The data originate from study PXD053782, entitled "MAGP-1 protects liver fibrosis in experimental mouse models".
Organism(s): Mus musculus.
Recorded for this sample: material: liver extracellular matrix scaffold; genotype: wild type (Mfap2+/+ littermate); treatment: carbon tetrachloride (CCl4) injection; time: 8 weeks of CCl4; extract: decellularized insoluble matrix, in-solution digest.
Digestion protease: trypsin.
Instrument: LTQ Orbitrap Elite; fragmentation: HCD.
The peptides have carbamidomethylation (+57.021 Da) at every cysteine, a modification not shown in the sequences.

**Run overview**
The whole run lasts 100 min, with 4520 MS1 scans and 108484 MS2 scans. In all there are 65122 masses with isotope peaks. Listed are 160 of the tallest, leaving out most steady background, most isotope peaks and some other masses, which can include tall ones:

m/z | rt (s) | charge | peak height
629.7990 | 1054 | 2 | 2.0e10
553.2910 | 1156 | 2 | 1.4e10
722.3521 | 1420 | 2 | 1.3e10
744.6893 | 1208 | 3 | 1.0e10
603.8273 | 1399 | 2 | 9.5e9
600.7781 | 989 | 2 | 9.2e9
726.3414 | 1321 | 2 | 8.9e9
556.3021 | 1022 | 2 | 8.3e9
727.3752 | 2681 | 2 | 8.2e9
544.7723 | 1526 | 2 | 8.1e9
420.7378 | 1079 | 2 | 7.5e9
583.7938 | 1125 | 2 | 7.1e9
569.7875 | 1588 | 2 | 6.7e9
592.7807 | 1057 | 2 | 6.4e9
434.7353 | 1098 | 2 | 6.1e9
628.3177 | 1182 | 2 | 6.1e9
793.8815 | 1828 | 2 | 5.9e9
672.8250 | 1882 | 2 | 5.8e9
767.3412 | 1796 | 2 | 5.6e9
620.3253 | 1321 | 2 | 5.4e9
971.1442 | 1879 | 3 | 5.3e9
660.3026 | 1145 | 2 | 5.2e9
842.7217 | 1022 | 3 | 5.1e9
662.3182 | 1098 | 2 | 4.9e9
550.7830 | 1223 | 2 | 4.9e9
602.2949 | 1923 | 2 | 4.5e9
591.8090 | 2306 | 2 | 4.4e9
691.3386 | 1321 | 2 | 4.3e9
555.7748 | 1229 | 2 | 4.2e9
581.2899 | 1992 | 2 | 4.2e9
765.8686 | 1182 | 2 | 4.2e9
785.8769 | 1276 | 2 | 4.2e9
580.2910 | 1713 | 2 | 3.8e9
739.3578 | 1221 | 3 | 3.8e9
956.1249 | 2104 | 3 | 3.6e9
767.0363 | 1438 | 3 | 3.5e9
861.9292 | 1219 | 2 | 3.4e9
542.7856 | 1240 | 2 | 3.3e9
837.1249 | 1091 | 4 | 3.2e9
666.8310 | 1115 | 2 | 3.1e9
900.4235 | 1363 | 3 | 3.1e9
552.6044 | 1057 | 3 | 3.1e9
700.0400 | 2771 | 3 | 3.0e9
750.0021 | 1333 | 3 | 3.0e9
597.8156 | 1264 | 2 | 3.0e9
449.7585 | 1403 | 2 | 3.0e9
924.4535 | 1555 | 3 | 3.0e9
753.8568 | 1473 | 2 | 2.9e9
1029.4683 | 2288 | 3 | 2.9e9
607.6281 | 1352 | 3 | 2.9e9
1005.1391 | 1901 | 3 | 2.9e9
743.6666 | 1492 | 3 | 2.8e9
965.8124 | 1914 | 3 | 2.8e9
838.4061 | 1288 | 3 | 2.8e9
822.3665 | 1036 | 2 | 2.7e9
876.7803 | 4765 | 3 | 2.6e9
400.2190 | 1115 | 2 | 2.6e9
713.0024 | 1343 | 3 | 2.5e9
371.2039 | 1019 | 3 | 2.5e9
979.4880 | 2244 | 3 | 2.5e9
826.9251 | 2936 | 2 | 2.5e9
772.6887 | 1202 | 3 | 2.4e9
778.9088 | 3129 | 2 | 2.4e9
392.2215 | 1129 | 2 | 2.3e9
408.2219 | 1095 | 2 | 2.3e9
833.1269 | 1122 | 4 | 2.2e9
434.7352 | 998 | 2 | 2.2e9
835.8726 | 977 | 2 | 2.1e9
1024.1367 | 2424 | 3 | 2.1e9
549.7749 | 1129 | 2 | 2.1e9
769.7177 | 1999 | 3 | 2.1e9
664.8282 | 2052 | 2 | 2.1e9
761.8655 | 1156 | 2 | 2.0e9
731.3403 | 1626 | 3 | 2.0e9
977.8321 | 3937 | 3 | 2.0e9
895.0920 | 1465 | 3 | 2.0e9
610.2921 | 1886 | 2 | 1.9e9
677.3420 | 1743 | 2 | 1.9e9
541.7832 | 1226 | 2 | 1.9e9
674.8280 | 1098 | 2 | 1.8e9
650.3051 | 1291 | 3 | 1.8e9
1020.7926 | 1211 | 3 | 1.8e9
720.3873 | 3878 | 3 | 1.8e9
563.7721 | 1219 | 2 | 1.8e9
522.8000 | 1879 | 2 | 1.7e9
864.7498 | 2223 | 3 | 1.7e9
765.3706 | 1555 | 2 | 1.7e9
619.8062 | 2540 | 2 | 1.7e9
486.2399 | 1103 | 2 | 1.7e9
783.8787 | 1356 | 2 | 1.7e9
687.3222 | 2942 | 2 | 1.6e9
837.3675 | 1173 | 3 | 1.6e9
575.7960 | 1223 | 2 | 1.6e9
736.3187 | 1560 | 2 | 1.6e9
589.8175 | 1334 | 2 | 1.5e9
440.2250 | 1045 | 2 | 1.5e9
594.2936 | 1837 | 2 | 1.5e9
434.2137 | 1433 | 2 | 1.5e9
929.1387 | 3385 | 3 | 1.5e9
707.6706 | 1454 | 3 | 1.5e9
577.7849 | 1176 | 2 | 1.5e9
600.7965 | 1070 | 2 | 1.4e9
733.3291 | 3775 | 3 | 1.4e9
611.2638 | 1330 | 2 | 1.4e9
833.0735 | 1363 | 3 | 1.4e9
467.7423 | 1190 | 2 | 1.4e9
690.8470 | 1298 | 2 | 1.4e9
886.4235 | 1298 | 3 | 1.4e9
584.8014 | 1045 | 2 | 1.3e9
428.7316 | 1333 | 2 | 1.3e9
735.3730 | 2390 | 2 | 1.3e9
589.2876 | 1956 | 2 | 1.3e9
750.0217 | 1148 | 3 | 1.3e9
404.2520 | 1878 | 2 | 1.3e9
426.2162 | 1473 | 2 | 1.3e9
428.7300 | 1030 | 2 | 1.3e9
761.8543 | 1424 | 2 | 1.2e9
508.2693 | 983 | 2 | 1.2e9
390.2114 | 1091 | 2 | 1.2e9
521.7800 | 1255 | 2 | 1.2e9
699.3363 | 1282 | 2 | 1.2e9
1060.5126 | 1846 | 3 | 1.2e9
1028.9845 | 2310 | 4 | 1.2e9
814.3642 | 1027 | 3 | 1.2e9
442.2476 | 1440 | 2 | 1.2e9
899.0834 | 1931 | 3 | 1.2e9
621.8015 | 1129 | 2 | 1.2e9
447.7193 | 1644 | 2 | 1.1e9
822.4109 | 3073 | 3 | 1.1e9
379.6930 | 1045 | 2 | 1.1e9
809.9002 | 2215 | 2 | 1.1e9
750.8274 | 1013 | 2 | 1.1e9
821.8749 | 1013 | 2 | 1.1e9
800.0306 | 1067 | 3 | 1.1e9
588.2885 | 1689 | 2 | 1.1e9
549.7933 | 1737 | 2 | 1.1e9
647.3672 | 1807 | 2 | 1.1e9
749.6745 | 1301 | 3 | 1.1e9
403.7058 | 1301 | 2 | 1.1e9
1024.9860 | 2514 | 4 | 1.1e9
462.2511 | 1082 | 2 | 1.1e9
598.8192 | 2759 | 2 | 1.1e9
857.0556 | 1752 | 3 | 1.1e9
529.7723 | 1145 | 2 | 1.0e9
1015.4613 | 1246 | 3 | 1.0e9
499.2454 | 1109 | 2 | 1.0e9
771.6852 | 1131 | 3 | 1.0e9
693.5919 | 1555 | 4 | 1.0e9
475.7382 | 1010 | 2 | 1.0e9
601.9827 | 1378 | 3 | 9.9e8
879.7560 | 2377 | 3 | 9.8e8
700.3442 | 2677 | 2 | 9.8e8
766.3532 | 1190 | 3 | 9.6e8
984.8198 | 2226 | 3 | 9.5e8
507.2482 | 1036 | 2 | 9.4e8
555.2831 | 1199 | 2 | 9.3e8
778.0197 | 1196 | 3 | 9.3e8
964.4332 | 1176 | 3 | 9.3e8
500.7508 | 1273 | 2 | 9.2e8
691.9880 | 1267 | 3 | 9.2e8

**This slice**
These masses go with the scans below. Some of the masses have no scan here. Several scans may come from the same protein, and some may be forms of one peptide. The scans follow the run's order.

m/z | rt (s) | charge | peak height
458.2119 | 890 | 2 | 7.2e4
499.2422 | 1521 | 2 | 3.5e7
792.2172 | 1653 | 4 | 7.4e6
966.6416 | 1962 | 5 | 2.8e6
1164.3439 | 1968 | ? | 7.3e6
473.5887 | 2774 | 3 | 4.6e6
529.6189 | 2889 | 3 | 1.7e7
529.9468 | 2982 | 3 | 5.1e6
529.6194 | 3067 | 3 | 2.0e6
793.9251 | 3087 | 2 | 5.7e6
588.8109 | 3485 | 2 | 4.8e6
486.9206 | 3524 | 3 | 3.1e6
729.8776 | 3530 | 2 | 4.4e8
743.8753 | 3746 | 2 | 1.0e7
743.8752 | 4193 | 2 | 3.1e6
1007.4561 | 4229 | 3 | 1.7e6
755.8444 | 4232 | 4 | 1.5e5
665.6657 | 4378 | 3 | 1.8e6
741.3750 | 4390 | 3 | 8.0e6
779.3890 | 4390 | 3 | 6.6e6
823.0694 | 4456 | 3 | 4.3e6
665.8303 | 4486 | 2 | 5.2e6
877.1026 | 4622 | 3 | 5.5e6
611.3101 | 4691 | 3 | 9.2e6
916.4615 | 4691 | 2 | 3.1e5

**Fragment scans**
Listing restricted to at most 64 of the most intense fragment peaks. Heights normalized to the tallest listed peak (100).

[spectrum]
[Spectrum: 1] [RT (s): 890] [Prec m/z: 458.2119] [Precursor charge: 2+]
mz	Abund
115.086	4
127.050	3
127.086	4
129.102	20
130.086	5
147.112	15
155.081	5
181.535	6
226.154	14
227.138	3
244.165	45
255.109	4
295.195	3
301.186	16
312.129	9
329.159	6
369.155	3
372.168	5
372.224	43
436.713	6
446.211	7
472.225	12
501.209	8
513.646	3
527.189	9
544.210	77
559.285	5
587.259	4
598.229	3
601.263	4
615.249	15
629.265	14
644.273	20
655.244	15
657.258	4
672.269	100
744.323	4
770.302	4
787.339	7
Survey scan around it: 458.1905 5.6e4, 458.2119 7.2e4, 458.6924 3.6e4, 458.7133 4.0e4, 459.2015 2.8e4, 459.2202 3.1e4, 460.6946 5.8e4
Proposed peptide: DGQENQPK
Probability correct: 70%
Other candidates: another sequence or form [30%]
Marked peaks:
129.102,y1-H2O
130.086,y1-NH3
147.112,y1
226.154,y2-H2O
227.138,y2-NH3
244.165,y2
372.224,y3
544.210,b5
655.244,b6-NH3
672.269,b6

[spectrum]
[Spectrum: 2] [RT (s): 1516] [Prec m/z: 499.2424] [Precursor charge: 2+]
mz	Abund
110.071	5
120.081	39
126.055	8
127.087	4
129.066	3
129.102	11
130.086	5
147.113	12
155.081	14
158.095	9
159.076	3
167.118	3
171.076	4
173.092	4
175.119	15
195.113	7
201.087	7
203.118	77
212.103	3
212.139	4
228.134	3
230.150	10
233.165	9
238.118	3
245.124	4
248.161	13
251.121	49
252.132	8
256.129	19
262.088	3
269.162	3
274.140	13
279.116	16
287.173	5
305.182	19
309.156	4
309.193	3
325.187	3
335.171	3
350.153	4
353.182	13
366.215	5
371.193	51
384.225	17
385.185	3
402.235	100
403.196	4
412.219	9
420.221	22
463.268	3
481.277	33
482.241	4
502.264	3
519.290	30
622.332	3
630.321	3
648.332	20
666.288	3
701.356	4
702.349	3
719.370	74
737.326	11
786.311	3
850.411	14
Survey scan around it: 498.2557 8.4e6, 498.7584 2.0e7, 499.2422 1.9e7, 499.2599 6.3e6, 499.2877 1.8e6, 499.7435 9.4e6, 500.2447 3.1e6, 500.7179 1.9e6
Proposed peptide: FMAEVGTSR
Probability correct: 99%
Marked peaks:
120.081,immonium F
158.095,y1-NH3
175.119,y1
245.124,y2-NH3
251.121,a2
279.116,b2
350.153,b3
403.196,y4-NH3
420.221,y4
502.264,y5-NH3
519.290,y5
630.321,y6-H2O
648.332,y6
701.356,y7-H2O
702.349,y7-NH3
719.370,y7
850.411,y8

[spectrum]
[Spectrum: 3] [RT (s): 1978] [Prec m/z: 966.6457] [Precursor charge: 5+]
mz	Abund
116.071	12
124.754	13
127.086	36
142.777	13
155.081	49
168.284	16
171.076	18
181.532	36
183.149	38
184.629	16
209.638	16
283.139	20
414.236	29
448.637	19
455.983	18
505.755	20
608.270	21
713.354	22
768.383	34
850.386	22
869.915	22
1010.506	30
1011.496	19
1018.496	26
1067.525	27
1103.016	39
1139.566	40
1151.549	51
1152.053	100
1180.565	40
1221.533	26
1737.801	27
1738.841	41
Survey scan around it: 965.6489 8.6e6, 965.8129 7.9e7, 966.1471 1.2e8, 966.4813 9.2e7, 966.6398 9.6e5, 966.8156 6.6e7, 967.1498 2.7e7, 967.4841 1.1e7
Proposed peptide: unassigned

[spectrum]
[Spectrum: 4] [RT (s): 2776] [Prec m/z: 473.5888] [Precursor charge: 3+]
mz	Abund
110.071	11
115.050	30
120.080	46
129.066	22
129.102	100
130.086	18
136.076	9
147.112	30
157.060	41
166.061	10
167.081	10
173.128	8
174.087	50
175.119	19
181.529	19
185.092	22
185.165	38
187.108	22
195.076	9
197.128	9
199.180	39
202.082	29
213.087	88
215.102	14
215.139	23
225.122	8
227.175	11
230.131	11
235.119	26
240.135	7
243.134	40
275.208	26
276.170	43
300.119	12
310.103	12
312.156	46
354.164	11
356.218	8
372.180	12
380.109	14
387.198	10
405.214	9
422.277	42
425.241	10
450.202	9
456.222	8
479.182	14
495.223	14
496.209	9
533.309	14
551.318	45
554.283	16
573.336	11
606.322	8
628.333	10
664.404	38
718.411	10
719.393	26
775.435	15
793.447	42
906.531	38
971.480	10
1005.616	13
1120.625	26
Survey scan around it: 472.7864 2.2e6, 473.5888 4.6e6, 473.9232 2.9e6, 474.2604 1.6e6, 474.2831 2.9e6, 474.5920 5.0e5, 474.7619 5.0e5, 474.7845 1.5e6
Proposed peptide: NSPDVLEIEFKK
Probability correct: 99%
Marked peaks:
120.080,immonium F
129.102,y1-H2O
130.086,y1-NH3
147.112,y1
174.087,a2
202.082,b2
275.208,y2
300.119,int(SPD)
312.156,int(PDV)
354.164,int(EIE-H2O)
356.218,int(LEI)
372.180,int(EIE)
405.214,int(EFK)
422.277,y3
425.241,int(PDVL)
495.223,b5-H2O
496.209,b5-NH3
533.309,y4-H2O
551.318,y4
554.283,int(PDVLE)
664.404,y5
775.435,y6-H2O
793.447,y6
906.531,y7
1120.625,y9

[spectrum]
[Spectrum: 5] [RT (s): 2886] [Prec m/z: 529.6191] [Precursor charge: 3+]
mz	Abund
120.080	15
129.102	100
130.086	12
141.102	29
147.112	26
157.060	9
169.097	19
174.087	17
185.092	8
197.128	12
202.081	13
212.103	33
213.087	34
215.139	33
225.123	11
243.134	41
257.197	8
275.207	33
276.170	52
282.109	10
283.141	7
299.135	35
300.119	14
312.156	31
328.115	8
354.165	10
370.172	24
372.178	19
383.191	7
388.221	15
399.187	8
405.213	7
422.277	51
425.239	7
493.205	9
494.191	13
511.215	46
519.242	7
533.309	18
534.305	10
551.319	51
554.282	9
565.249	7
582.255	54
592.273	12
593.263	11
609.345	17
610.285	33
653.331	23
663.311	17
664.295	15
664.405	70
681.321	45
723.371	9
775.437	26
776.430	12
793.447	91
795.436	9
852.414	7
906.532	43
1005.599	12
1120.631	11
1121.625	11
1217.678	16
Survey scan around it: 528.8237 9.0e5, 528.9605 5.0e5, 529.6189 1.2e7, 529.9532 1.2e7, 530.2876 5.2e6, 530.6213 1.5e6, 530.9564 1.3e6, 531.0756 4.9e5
Against scan 4, the neutral mass is about 168.09 Da heavier. Shared peaks include scan 4's y1, y2, y3, y4, y5, y6, y7 and y9. Moved by the same mass: scan 4's b2 to 370.172 (b4 here).
Proposed peptide: APNSPDVLEIEFKK
Probability correct: 98%
Marked peaks:
120.080,immonium F
129.102,y1-H2O
130.086,y1-NH3
141.102,a2
147.112,y1
169.097,b2
174.087,int(NS-CO)
185.092,int(SP)
202.081,int(NS)
212.103,int(PN)
213.087,int(PD)
215.139,int(LE-CO)
225.123,int(LE-H2O)
243.134,int(LE)
257.197,y2-H2O
275.207,y2
276.170,int(FK)
282.109,int(SPD-H2O)
283.141,b3
299.135,int(PNS)
300.119,int(SPD)
312.156,int(PDV)
354.165,int(EIE-H2O)
370.172,b4
372.178,int(EIE)
388.221,y6-H2O++
399.187,int(SPDV)
405.213,int(EFK)
422.277,y3
425.239,int(PDVL)
511.215,int(PNSPD)
519.242,int(EIEF)
533.309,y4-H2O
551.319,y4
554.282,int(PDVLE)
582.255,b6
609.345,y10++
610.285,int(PNSPDV)
653.331,a7
663.311,b7-H2O
664.295,b7-NH3
664.405,y5
681.321,b7
775.437,y6-H2O
793.447,y6
906.532,y7
1005.599,y8
1120.631,y9
1121.625,y9 M+1
1217.678,y10

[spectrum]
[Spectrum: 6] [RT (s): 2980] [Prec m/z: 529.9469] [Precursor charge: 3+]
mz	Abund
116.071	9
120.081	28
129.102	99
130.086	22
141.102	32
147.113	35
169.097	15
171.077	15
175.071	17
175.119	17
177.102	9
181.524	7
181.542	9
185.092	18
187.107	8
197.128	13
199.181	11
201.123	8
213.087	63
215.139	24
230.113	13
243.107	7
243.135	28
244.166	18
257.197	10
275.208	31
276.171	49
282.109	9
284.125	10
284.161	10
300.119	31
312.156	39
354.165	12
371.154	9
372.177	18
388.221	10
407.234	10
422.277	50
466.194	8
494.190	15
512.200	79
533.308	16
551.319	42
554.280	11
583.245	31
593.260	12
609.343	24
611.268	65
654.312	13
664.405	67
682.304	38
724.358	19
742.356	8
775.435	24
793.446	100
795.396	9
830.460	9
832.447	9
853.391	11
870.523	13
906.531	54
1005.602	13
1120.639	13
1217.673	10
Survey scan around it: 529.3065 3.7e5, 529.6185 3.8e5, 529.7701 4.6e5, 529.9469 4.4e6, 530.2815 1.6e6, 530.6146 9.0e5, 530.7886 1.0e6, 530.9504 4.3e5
Against scan 5, this peptide measures about 0.98 Da heavier. The peaks in common include scan 5's y4, y5, y6, y7, y8, y9, y10 and y10++. Moved by the same mass: that scan's b3 to 284.125, b4 to 371.154, b6 to 583.245, b7 to 682.304.
Proposed peptide: APN(+0.98)SPDVLEIEFKK
Probability correct: 98%
Marked peaks:
120.081,immonium F
129.102,y1-H2O
130.086,y1-NH3
141.102,a2
147.113,y1
169.097,b2
185.092,int(SP)
213.087,int(PN(+0.98))
215.139,int(LE-CO)
243.135,int(LE)
257.197,y2-H2O
275.208,y2
276.171,int(FK)
282.109,int(PN(+0.98)S-H2O)
284.125,b3
300.119,int(PN(+0.98)S)
312.156,int(PDV)
354.165,int(EIE-H2O)
371.154,b4
372.177,int(EIE)
388.221,y6-H2O++
422.277,y3
512.200,int(PN(+0.98)SPD)
533.308,y4-H2O
551.319,y4
554.280,int(PDVLE)
583.245,b6
609.343,y10++
611.268,int(PN(+0.98)SPDV)
654.312,a7
664.405,y5
682.304,b7
775.435,y6-H2O
793.446,y6
795.396,b8
906.531,y7
1005.602,y8
1120.639,y9
1217.673,y10

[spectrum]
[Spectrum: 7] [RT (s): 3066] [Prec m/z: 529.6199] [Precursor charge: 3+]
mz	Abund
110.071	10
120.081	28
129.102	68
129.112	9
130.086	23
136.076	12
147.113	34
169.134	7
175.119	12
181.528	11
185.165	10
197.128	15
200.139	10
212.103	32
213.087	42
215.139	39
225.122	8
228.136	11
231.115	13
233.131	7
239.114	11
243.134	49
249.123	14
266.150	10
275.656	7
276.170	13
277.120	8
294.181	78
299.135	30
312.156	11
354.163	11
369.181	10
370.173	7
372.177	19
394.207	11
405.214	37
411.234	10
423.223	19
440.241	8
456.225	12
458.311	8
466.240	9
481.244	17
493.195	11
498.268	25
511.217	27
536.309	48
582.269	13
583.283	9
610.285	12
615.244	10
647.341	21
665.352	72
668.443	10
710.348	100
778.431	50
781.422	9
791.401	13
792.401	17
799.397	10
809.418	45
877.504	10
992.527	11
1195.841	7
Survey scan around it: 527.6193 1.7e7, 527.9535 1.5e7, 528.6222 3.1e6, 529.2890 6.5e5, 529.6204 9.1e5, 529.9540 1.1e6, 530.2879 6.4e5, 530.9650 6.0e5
Proposed peptide: KAPNSPDVLEIEFK
Probability correct: 99%
Marked peaks:
120.081,immonium F
129.102,y1-H2O
130.086,y1-NH3
147.113,y1
200.139,b2
212.103,int(PN)
213.087,int(PD)
215.139,int(LE-CO)
225.122,int(LE-H2O)
243.134,int(LE)
249.123,int(EF-CO)
276.170,y2-H2O
277.120,int(EF)
294.181,y2
299.135,int(PNS)
312.156,int(PDV)
354.163,int(EIE-H2O)
370.173,int(APNS)
372.177,int(EIE)
394.207,b4-NH3
405.214,b8++
411.234,b4
423.223,y3
481.244,b5-NH3
498.268,b5
511.217,int(PNSPD)
536.309,y4
610.285,int(PNSPDV)
647.341,b12++
665.352,y5
710.348,b7
778.431,y6
781.422,a8
791.401,b8-H2O
809.418,b8
877.504,y7
992.527,y8

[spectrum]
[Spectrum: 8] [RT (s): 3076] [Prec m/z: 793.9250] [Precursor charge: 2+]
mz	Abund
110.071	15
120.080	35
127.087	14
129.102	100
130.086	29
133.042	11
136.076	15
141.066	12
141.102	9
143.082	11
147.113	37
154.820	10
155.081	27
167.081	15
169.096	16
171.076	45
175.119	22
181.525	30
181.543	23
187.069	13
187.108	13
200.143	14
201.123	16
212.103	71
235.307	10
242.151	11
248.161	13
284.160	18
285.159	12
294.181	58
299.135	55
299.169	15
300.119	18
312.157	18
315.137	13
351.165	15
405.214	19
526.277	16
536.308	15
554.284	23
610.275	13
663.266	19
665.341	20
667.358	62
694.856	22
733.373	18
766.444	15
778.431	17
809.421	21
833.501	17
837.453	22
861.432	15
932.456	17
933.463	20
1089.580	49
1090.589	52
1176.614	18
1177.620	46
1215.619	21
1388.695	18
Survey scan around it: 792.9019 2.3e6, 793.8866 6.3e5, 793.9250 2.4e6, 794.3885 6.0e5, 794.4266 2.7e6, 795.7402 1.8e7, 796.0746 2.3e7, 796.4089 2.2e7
The same neutral mass as scan 7, at another charge and at about the same time. Recurring here: that scan's b2, b8, b8++, y1, y2, y4, y5 and y6.
Proposed peptide: KAPNSPDVLEIEFK
Probability correct: 99%
Marked peaks:
120.080,immonium F
129.102,y1-H2O
130.086,y1-NH3
147.113,y1
200.143,b2
294.181,y2
299.135,int(PNS)
300.119,int(SPD)
312.157,int(PDV)
405.214,b8++
526.277,b10++
536.308,y4
554.284,int(PDVLE)
665.341,y5
778.431,y6
809.421,b8
1089.580,y9
1090.589,y9 M+1
1176.614,y10

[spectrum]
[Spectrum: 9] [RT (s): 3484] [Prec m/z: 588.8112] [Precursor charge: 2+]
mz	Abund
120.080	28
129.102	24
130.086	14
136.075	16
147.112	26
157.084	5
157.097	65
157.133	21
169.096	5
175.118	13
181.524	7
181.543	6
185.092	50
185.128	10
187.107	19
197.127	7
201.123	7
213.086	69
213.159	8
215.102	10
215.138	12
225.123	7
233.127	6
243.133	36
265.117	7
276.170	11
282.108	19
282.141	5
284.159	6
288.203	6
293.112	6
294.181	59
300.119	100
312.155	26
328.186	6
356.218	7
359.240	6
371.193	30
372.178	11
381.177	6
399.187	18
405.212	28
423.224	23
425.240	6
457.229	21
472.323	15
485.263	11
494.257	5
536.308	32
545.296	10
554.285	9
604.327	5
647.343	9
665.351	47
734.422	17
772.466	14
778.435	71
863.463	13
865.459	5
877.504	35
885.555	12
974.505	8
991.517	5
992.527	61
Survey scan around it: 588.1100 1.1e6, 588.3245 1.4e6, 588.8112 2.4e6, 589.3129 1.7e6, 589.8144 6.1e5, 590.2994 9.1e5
Compared with scan 8, the neutral mass is about 410.23 Da lighter. Recurring here: scan 8's y1, y2, y4, y5 and y6. Moved by the same mass: scan 8's b8 to 399.187 (b4 here).
Proposed peptide: SPDVLEIEFK
Probability correct: 99%
Marked peaks:
120.080,immonium F
129.102,y1-H2O
130.086,y1-NH3
147.112,y1
157.097,a2
185.092,b2
187.107,int(DV-CO)
213.086,int(PD)
213.159,int(VL)
215.102,int(DV)
215.138,int(LE-CO)
225.123,int(LE-H2O)
243.133,int(LE)
276.170,y2-H2O
282.108,b3-H2O
294.181,y2
300.119,b3
312.155,int(PDV)
328.186,int(DVL)
356.218,int(LEI)
371.193,a4
372.178,int(EIE)
381.177,b4-H2O
399.187,b4
405.212,y3-H2O
423.224,y3
425.240,int(PDVL)
457.229,int(DVLE)
485.263,int(LEIE)
494.257,b5-H2O
536.308,y4
545.296,y9++
554.285,int(PDVLE)
647.343,y5-H2O
665.351,y5
778.435,y6
877.504,y7
992.527,y8

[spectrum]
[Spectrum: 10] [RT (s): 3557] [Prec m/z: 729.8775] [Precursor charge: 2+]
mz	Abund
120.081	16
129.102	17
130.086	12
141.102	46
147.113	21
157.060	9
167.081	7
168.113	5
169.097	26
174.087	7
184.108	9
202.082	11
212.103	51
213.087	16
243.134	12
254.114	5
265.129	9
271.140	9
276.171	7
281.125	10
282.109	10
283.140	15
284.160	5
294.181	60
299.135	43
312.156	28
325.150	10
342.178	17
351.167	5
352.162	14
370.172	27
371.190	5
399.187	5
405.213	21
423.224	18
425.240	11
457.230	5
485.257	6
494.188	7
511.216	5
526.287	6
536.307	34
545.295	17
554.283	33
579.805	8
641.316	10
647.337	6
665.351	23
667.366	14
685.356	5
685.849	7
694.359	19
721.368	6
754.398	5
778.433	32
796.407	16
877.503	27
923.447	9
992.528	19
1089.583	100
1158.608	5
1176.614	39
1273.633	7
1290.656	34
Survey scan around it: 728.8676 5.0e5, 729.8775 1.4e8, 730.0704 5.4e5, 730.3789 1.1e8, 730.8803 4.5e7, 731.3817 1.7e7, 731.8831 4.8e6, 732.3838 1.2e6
Relative to scan 8, this peptide measures about 128.09 Da lighter. Recurring here: that scan's y1, y2, y4, y5, y6, y9 and y10.
Proposed peptide: APNSPDVLEIEFK
Probability correct: 99%
Marked peaks:
120.081,immonium F
129.102,y1-H2O
130.086,y1-NH3
141.102,a2
147.113,y1
169.097,b2
174.087,int(NS-CO)
184.108,int(PN-CO)
202.082,int(NS)
212.103,int(PN)
213.087,int(PD)
243.134,int(LE)
265.129,b3-H2O
276.171,y2-H2O
281.125,int(PNS-H2O)
283.140,b3
294.181,y2
299.135,int(PNS)
312.156,int(PDV)
342.178,a4
352.162,b4-H2O
370.172,b4
399.187,int(SPDV)
405.213,y3-H2O
423.224,y3
425.240,int(PDVL)
457.230,int(DVLE)
485.257,int(LEIE)
511.216,int(PNSPD)
536.307,y4
545.295,y9++
554.283,int(PDVLE)
579.805,y10-H2O++
647.337,y5-H2O
665.351,y5
667.366,int(PDVLEI)
685.356,y12-H2O++
685.849,y12-NH3++
694.359,y12++
721.368,prec-NH3++
778.433,y6
877.503,y7
923.447,b9
992.528,y8
1089.583,y9
1158.608,y10-H2O
1176.614,y10
1273.633,y11-NH3
1290.656,y11

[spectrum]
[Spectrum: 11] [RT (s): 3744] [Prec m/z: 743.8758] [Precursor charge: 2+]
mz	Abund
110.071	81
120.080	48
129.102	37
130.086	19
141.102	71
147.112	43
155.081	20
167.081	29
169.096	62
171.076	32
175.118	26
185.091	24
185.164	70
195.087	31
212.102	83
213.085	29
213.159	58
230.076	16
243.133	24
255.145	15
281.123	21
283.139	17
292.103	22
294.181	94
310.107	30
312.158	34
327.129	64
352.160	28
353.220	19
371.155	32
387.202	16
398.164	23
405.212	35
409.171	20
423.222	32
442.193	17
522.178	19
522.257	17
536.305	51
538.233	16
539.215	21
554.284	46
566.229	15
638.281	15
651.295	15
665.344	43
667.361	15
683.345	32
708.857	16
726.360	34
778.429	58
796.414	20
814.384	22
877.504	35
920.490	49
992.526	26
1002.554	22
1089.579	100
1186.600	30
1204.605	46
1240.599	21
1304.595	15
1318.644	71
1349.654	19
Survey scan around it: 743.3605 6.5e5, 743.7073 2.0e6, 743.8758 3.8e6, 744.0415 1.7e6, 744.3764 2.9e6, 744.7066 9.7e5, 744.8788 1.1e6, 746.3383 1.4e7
Against scan 10, the neutral mass is about 28.00 Da heavier. Recurring here: that scan's y2, y3, y4, y5, y6, y7, y8 and y9. Shifted by that mass: scan 10's b4 to 398.164, y10 to 1204.605, y11 to 1318.644.
Proposed peptide: APNS(+27.99)PDVLEIEFK
Probability correct: 90%
Marked peaks:
120.080,immonium F
129.102,y1-H2O
130.086,y1-NH3
141.102,a2
147.112,y1
169.096,b2
185.091,int(S(+27.99)P-CO)
185.164,int(VL-CO)
212.102,int(PN)
213.085,int(S(+27.99)P)
213.159,int(VL)
230.076,int(NS(+27.99))
243.133,int(LE)
255.145,a3
283.139,b3
294.181,y2
327.129,int(PNS(+27.99))
398.164,b4
405.212,y3-H2O
423.222,y3
536.305,y4
665.344,y5
667.361,int(PDVLEI)
778.429,y6
877.504,y7
992.526,y8
1089.579,y9
1186.600,y10-H2O
1204.605,y10
1318.644,y11

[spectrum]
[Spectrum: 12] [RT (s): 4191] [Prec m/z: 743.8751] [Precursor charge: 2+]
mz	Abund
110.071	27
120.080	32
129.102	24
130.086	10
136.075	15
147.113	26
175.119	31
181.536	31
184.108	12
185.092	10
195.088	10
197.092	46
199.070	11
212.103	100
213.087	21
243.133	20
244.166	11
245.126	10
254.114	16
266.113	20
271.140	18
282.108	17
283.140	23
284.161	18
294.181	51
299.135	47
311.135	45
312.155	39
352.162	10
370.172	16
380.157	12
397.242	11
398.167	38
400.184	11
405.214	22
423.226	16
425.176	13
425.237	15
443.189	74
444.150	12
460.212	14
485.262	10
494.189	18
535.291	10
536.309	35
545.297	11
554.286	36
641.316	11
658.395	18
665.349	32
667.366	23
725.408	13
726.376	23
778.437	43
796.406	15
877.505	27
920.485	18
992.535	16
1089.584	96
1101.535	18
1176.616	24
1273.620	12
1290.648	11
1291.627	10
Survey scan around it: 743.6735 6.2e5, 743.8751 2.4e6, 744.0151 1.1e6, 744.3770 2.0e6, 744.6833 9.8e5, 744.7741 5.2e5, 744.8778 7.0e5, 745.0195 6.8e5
Same precursor as scan 11, but 7 min later. A modification may sit on another residue here, which would move the fragments between the two sites. Shared peaks include that scan's y2, y3, y4, y5, y6, y7, y8 and y9.
Proposed peptide: (+27.99)-APNSPDVLEIEFK
Probability correct: 85%
Other candidates: another sequence or form [15%]
Marked peaks:
120.080,immonium F
129.102,y1-H2O
130.086,y1-NH3
147.113,y1
184.108,int(PN-CO)
185.092,int(SP)
197.092,b2
212.103,int(PN)
213.087,int(PD)
243.133,int(LE)
283.140,a3
294.181,y2
299.135,int(PNS)
311.135,b3
312.155,int(PDV)
370.172,a4
380.157,b4-H2O
398.167,b4
405.214,y3-H2O
423.226,y3
425.237,int(PDVL)
485.262,int(LEIE)
536.309,y4
545.297,y9++
554.286,int(PDVLE)
665.349,y5
667.366,int(PDVLEI)
778.437,y6
877.505,y7
992.535,y8
1089.584,y9
1176.616,y10
1273.620,y11-NH3
1290.648,y11

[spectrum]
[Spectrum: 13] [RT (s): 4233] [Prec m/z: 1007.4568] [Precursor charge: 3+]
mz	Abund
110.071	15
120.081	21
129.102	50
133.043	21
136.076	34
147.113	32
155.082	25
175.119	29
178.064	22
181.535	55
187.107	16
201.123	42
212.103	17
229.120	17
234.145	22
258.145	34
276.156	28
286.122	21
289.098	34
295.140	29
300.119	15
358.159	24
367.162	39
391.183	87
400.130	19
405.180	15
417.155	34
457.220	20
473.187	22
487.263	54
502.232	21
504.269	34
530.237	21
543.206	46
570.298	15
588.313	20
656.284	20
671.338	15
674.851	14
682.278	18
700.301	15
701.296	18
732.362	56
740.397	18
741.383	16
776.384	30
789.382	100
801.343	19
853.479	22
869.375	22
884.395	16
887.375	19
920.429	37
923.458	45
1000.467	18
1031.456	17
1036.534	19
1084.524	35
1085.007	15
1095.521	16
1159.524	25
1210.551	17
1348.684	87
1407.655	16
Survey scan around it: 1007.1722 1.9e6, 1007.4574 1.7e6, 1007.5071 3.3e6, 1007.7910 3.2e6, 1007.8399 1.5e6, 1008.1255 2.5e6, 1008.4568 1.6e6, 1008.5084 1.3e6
Proposed peptide: ESKPDSQDLLDLEDVCQQMGPMIDEK
Probability correct: 90%
Marked peaks:
129.102,y1-H2O
133.043,immonium C(cam)
147.113,y1
258.145,y2-H2O
276.156,y2
286.122,int(MGP)
300.119,int(PDS)
358.159,int(DLE)
391.183,y3
417.155,int(CQQ)
473.187,int(DLED)
504.269,y4
543.206,int(PDSQD)
671.338,b12++
732.362,y6
789.382,y7
869.375,b8-H2O
887.375,b8
920.429,y8
1000.467,b9
1031.456,y9-NH3
1159.524,y10-NH3
1210.551,b11-H2O

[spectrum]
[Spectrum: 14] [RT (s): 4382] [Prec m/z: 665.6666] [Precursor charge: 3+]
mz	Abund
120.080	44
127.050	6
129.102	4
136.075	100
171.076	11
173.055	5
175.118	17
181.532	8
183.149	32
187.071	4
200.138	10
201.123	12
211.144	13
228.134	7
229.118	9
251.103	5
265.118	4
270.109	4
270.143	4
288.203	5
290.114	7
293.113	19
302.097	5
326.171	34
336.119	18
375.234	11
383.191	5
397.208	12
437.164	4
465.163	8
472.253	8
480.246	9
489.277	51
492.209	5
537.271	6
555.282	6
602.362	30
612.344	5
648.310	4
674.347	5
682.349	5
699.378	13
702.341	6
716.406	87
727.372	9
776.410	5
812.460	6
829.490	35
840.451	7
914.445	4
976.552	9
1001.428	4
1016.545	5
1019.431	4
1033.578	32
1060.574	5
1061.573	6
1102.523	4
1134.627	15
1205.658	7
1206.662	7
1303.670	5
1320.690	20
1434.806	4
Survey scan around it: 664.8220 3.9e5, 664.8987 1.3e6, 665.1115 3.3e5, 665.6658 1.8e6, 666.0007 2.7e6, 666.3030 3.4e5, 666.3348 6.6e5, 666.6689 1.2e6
Proposed peptide: GDYEPIDATGFININSLR
Probability correct: 99%
Marked peaks:
120.080,immonium F
136.075,immonium Y
173.055,b2
175.118,y1
183.149,int(PI-CO)
187.071,int(DA)
200.138,int(IN-CO)
201.123,int(SL)
211.144,int(PI)
228.134,int(IN)
229.118,int(ID)
265.118,int(YE-CO)
288.203,y2
293.113,int(YE)
326.171,int(PID)
336.119,b3
375.234,y3
397.208,int(PIDA)
437.164,a4
465.163,b4
472.253,y4-NH3
489.277,y4
602.362,y5
699.378,y6-NH3
716.406,y6
812.460,y7-NH3
829.490,y7
976.552,y8
1001.428,b10-H2O
1016.545,y9-NH3
1019.431,b10
1033.578,y9
1134.627,y10
1205.658,y11
1206.662,y11 M+1
1303.670,y12-NH3
1320.690,y12

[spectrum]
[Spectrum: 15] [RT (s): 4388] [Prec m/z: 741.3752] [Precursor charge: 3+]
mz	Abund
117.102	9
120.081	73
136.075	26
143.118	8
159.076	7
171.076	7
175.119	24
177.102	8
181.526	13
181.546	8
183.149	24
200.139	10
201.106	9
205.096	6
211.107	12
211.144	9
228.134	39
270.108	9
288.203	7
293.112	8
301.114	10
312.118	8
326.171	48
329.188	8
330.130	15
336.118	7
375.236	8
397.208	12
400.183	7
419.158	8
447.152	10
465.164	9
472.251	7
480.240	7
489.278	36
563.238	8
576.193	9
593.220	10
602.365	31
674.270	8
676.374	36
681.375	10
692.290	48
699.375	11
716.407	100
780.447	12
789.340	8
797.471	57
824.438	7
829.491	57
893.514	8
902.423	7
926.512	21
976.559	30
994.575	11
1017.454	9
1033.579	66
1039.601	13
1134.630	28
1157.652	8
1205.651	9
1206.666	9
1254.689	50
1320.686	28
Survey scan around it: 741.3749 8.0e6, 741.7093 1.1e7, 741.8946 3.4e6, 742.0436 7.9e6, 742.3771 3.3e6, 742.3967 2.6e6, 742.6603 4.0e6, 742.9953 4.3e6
Against scan 14, the neutral mass is about 227.13 Da heavier. Shared peaks include that scan's y5, y6, y7, y8, y9, y10, y11 and y12. Shifted by that mass: scan 14's b2 to 400.183 (b4 here), b3 to 563.238 (b5 here), b4 to 692.290 (b6 here).
Proposed peptide: VQGDYEPIDATGFININSLR
Probability correct: 99%
Marked peaks:
120.081,immonium F
136.075,immonium Y
159.076,int(TG)
175.119,y1
177.102,int(GF-CO)
183.149,int(PI-CO)
200.139,a2
205.096,int(GF)
211.107,b2-NH3
211.144,int(PI)
228.134,b2
288.203,y2
293.112,int(YE)
301.114,int(QGD)
326.171,int(PID)
336.118,int(GDY)
375.236,y3
397.208,int(PIDA)
400.183,b4
465.164,int(GDYE)
472.251,y4-NH3
489.278,y4
563.238,b5
602.365,y5
674.270,b6-H2O
692.290,b6
699.375,y6-NH3
716.407,y6
789.340,b7
829.491,y7
902.423,b8
976.559,y8
1017.454,b9
1033.579,y9
1134.630,y10
1205.651,y11
1320.686,y12

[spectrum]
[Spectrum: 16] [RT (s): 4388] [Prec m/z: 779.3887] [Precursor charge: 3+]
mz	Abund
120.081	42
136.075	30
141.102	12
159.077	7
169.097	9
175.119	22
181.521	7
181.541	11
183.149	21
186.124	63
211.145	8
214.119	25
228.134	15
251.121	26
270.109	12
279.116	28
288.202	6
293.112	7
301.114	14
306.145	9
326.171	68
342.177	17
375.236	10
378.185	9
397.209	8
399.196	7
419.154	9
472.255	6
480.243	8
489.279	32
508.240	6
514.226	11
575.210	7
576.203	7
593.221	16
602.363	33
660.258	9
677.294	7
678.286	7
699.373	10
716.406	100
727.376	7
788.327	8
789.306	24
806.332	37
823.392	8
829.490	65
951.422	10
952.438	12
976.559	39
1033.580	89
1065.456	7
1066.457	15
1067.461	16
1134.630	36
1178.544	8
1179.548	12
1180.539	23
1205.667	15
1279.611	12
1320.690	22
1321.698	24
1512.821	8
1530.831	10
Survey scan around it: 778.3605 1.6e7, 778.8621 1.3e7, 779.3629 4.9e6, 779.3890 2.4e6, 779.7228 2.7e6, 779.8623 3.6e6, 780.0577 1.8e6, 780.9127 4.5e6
Against scan 15, the neutral mass is about 114.04 Da heavier. The two peak together, so the shorter may have broken off the longer in the ion source. The peaks in common include scan 15's y5, y6, y7, y8, y9, y10, y11 and y12. Shifted by that mass: scan 15's b2 to 342.177 (b3 here), b4 to 514.226 (b5 here), b5 to 677.294 (b6 here), b6 to 806.332 (b7 here).
Proposed peptide: NVQGDYEPIDATGFININSLR
Probability correct: 99%
Marked peaks:
120.081,immonium F
136.075,immonium Y
159.077,int(TG)
175.119,y1
183.149,int(PI-CO)
186.124,a2
211.145,int(PI)
214.119,b2
228.134,int(VQ)
288.202,y2
293.112,int(YE)
301.114,int(QGD)
306.145,int(TGF)
326.171,int(PID)
342.177,b3
375.236,y3
397.209,int(PIDA)
399.196,b4
472.255,y4-NH3
489.279,y4
514.226,b5
602.363,y5
660.258,b6-NH3
677.294,b6
699.373,y6-NH3
716.406,y6
788.327,b7-H2O
789.306,b7-NH3
806.332,b7
829.490,y7
976.559,y8
1033.580,y9
1134.630,y10
1205.667,y11
1320.690,y12
1321.698,y12 M+1
1512.821,y14-H2O
1530.831,y14

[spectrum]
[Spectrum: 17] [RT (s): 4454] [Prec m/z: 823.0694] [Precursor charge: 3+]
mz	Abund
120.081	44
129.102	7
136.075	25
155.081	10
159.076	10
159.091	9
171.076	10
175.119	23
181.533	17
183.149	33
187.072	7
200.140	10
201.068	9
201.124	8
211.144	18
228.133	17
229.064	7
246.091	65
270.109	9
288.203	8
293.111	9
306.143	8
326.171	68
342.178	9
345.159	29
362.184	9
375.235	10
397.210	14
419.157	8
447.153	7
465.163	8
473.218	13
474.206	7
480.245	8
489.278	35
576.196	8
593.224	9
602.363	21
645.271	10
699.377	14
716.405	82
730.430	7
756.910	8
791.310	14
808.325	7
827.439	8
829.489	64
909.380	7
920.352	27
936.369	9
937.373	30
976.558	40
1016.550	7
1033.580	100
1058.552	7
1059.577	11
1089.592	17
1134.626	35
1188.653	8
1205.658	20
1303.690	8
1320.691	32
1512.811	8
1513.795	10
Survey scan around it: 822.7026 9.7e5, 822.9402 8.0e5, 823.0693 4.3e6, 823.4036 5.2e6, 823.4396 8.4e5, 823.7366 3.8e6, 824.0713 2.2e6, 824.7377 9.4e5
Relative to scan 16, this peptide measures about 131.04 Da heavier. The peaks in common include scan 16's y5, y6, y7, y8, y9, y10, y11 and y12. Moved by the same mass: scan 16's b2 to 345.159 (b3 here), b3 to 473.218 (b4 here), b5 to 645.271 (b6 here), b6 to 808.325 (b7 here), b7 to 937.373 (b8 here).
Proposed peptide: MNVQGDYEPIDATGFININSLR
Probability correct: 99%
Marked peaks:
120.081,immonium F
136.075,immonium Y
159.076,int(TG)
175.119,y1
183.149,int(PI-CO)
187.072,int(DA)
200.140,int(VQ-CO)
201.124,int(SL)
211.144,int(PI)
228.133,int(VQ)
229.064,b2-NH3
246.091,b2
288.203,y2
293.111,int(YE)
306.143,int(TGF)
326.171,int(PID)
342.178,int(NVQ)
345.159,b3
375.235,y3
397.210,int(PIDA)
465.163,int(GDYE)
473.218,b4
489.278,y4
602.363,y5
645.271,b6
699.377,y6-NH3
716.405,y6
756.910,y14-H2O++
791.310,b7-NH3
808.325,b7
829.489,y7
909.380,a8
920.352,b8-NH3
937.373,b8
976.558,y8
1016.550,y9-NH3
1033.580,y9
1134.626,y10
1205.658,y11
1320.691,y12
1512.811,y14-H2O
1513.795,y14-NH3

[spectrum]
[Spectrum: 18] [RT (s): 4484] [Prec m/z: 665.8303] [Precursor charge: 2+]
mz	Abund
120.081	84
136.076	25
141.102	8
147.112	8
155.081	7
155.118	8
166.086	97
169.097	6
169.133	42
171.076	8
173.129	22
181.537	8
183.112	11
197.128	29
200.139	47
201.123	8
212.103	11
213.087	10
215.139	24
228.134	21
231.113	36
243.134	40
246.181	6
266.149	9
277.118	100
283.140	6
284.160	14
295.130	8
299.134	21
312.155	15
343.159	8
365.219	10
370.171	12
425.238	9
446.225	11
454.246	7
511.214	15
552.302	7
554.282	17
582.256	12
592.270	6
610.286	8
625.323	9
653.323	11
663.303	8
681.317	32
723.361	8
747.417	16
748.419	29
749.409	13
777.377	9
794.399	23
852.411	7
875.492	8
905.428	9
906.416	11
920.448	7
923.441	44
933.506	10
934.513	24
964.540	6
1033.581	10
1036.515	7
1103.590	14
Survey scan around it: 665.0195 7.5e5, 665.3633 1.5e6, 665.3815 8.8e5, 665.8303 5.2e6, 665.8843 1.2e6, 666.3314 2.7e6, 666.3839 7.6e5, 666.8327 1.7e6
Against scan 10, the neutral mass is about 128.09 Da lighter. Recurring here: that scan's b2, b3, b4 and b9. Moved by the same mass: that scan's y2 to 166.086 (y1 here), y3 to 295.130 (y2 here), y7 to 749.409 (y6 here).
Proposed peptide: APNSPDVLEIEF
Probability correct: 99%
Marked peaks:
120.081,immonium F
141.102,a2
166.086,y1
169.097,b2
212.103,int(PN)
213.087,int(PD)
215.139,int(LE-CO)
243.134,int(LE)
277.118,y2-H2O
283.140,b3
295.130,y2
299.134,int(PNS)
312.155,int(PDV)
370.171,b4
425.238,int(PDVL)
511.214,int(PNSPD)
554.282,int(PDVLE)
582.256,b6
610.286,int(PNSPDV)
653.323,a7
663.303,b7-H2O
681.317,b7
749.409,y6
777.377,b8-NH3
794.399,b8
905.428,b9-H2O
906.416,b9-NH3
923.441,b9
1036.515,b10

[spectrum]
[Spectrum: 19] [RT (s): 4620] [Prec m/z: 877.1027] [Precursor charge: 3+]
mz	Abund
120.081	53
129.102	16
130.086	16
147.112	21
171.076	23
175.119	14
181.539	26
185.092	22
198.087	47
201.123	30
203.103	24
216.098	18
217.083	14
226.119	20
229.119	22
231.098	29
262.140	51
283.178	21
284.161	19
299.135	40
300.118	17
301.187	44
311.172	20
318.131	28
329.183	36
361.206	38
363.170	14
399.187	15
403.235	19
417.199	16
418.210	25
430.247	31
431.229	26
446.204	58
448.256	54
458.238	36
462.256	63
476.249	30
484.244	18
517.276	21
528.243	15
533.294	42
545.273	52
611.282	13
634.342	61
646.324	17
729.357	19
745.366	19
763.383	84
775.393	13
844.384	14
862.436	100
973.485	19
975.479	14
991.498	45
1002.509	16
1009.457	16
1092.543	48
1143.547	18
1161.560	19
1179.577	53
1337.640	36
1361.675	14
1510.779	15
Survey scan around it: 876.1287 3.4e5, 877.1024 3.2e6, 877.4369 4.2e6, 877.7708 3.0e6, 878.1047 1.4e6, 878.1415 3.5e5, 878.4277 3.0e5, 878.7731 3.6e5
Proposed peptide: GTGLFPSNFVTTDLSTEVETATVDK
Probability correct: 99%
Marked peaks:
120.081,immonium F
129.102,y1-H2O
130.086,y1-NH3
147.112,y1
185.092,int(PS)
198.087,b3-H2O
201.123,int(VT)
203.103,int(TT)
216.098,b3
217.083,int(TD)
229.119,int(DL)
231.098,int(TE)
262.140,y2
299.135,int(PSN)
300.118,int(TTD-H2O)
301.187,a4
311.172,b4-H2O
318.131,int(TTD)
329.183,b4
361.206,y3
417.199,int(VTTD)
446.204,int(FPSN)
448.256,a5
458.238,b5-H2O
462.256,y4
476.249,b5
533.294,y5
545.273,int(PSNFV)
634.342,y6
646.324,int(PSNFVT)
763.383,y7
973.485,y9-H2O
991.498,y9
1002.509,b10-H2O
1092.543,y10
1161.560,y11-H2O
1179.577,y11
1337.640,b13

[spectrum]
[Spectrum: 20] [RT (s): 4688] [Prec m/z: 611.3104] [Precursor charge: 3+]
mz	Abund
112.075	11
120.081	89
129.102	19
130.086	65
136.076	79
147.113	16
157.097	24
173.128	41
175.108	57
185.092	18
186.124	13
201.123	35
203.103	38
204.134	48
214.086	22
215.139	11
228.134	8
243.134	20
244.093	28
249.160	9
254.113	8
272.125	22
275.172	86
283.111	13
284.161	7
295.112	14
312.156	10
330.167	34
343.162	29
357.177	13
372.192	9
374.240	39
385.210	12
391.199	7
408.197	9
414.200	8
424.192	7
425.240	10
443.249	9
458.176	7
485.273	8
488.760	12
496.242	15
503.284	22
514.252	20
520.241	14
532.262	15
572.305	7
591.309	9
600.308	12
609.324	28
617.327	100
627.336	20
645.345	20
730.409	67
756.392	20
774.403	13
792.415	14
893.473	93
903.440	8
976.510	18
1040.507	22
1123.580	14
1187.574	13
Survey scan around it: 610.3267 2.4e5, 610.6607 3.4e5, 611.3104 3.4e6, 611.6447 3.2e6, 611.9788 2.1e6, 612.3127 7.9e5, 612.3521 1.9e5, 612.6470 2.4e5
Proposed peptide: TTSLELFM(+15.99)YLNEVAGK
Probability correct: 99%
Marked peaks:
120.081,immonium F
129.102,y1-H2O
130.086,y1-NH3
136.076,immonium Y
147.113,y1
173.128,int(SL-CO)
175.108,a2
185.092,b2-H2O
186.124,y2-H2O
201.123,int(SL)
203.103,b2
204.134,y2
215.139,int(LE-CO)
228.134,int(LN)
243.134,int(LE)
244.093,int(NE)
272.125,b3-H2O
275.172,y3
295.112,int(FM(+15.99))
312.156,int(SLE-H2O)
330.167,int(SLE)
343.162,int(NEV)
357.177,int(LNE)
374.240,y4
385.210,b4-H2O
391.199,int(YLN)
408.197,int(LFM(+15.99))
414.200,int(NEVA)
424.192,int(M(+15.99)YL)
443.249,int(SLEL)
458.176,int(FM(+15.99)Y)
485.273,y5-H2O
503.284,y5
514.252,b5-H2O
520.241,int(YLNE)
532.262,b5
617.327,y6
627.336,b6-H2O
645.345,b6
730.409,y7
774.403,b7-H2O
792.415,b7
893.473,y8
976.510,y9-CH4SO
1040.507,y9
1123.580,y10-CH4SO
1187.574,y10

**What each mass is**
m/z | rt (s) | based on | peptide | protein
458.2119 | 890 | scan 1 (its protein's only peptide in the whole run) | DGQENQPK (uncertain) | Unc45bos, if the peptide is right (rests on one peptide)
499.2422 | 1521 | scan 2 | FMAEVGTSR | Stat6
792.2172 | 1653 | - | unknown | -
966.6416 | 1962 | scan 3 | unknown | -
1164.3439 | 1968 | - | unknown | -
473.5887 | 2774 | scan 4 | NSPDVLEIEFKK | Ass1
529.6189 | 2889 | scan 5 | APNSPDVLEIEFKK | Ass1
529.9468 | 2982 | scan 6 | APN(+0.98)SPDVLEIEFKK | Ass1
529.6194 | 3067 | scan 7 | KAPNSPDVLEIEFK | Ass1
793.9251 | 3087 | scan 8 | KAPNSPDVLEIEFK | Ass1
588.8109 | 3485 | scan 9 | SPDVLEIEFK | Ass1
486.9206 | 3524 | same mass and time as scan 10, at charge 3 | APNSPDVLEIEFK | Ass1
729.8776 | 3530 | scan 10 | APNSPDVLEIEFK | Ass1
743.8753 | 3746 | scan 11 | APNS(+27.99)PDVLEIEFK | Ass1
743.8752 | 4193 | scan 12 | (+27.99)-APNSPDVLEIEFK | Ass1
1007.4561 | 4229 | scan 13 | ESKPDSQDLLDLEDVCQQMGPMIDEK | Stam2
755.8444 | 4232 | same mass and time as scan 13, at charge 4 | ESKPDSQDLLDLEDVCQQMGPMIDEK | Stam2
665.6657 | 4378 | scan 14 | GDYEPIDATGFININSLR | Ass1
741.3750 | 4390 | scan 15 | VQGDYEPIDATGFININSLR | Ass1
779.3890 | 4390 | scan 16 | NVQGDYEPIDATGFININSLR | Ass1
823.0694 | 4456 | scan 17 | MNVQGDYEPIDATGFININSLR | Ass1
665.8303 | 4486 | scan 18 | APNSPDVLEIEF | Ass1
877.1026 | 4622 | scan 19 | GTGLFPSNFVTTDLSTEVETATVDK | Stam2
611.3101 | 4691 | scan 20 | TTSLELFM(+15.99)YLNEVAGK | Ass1
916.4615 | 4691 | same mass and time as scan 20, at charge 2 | TTSLELFM(+15.99)YLNEVAGK | Ass1

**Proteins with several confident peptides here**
- Scans 4, 5, 6, 7, 8, 9, 10, 11, 12, 14, 15, 16, 17, 18 and 20: 11 peptides of Argininosuccinate synthase (Ass1, P16460). These scans cover residues 215-229, 245-260 and 377-398 of its 412 residues.
- Scans 13 and 19: 2 peptides of Signal transducing adapter molecule 2 (Stam2, O88811). These scans cover residues 247-271 and 311-336 of its 523 residues.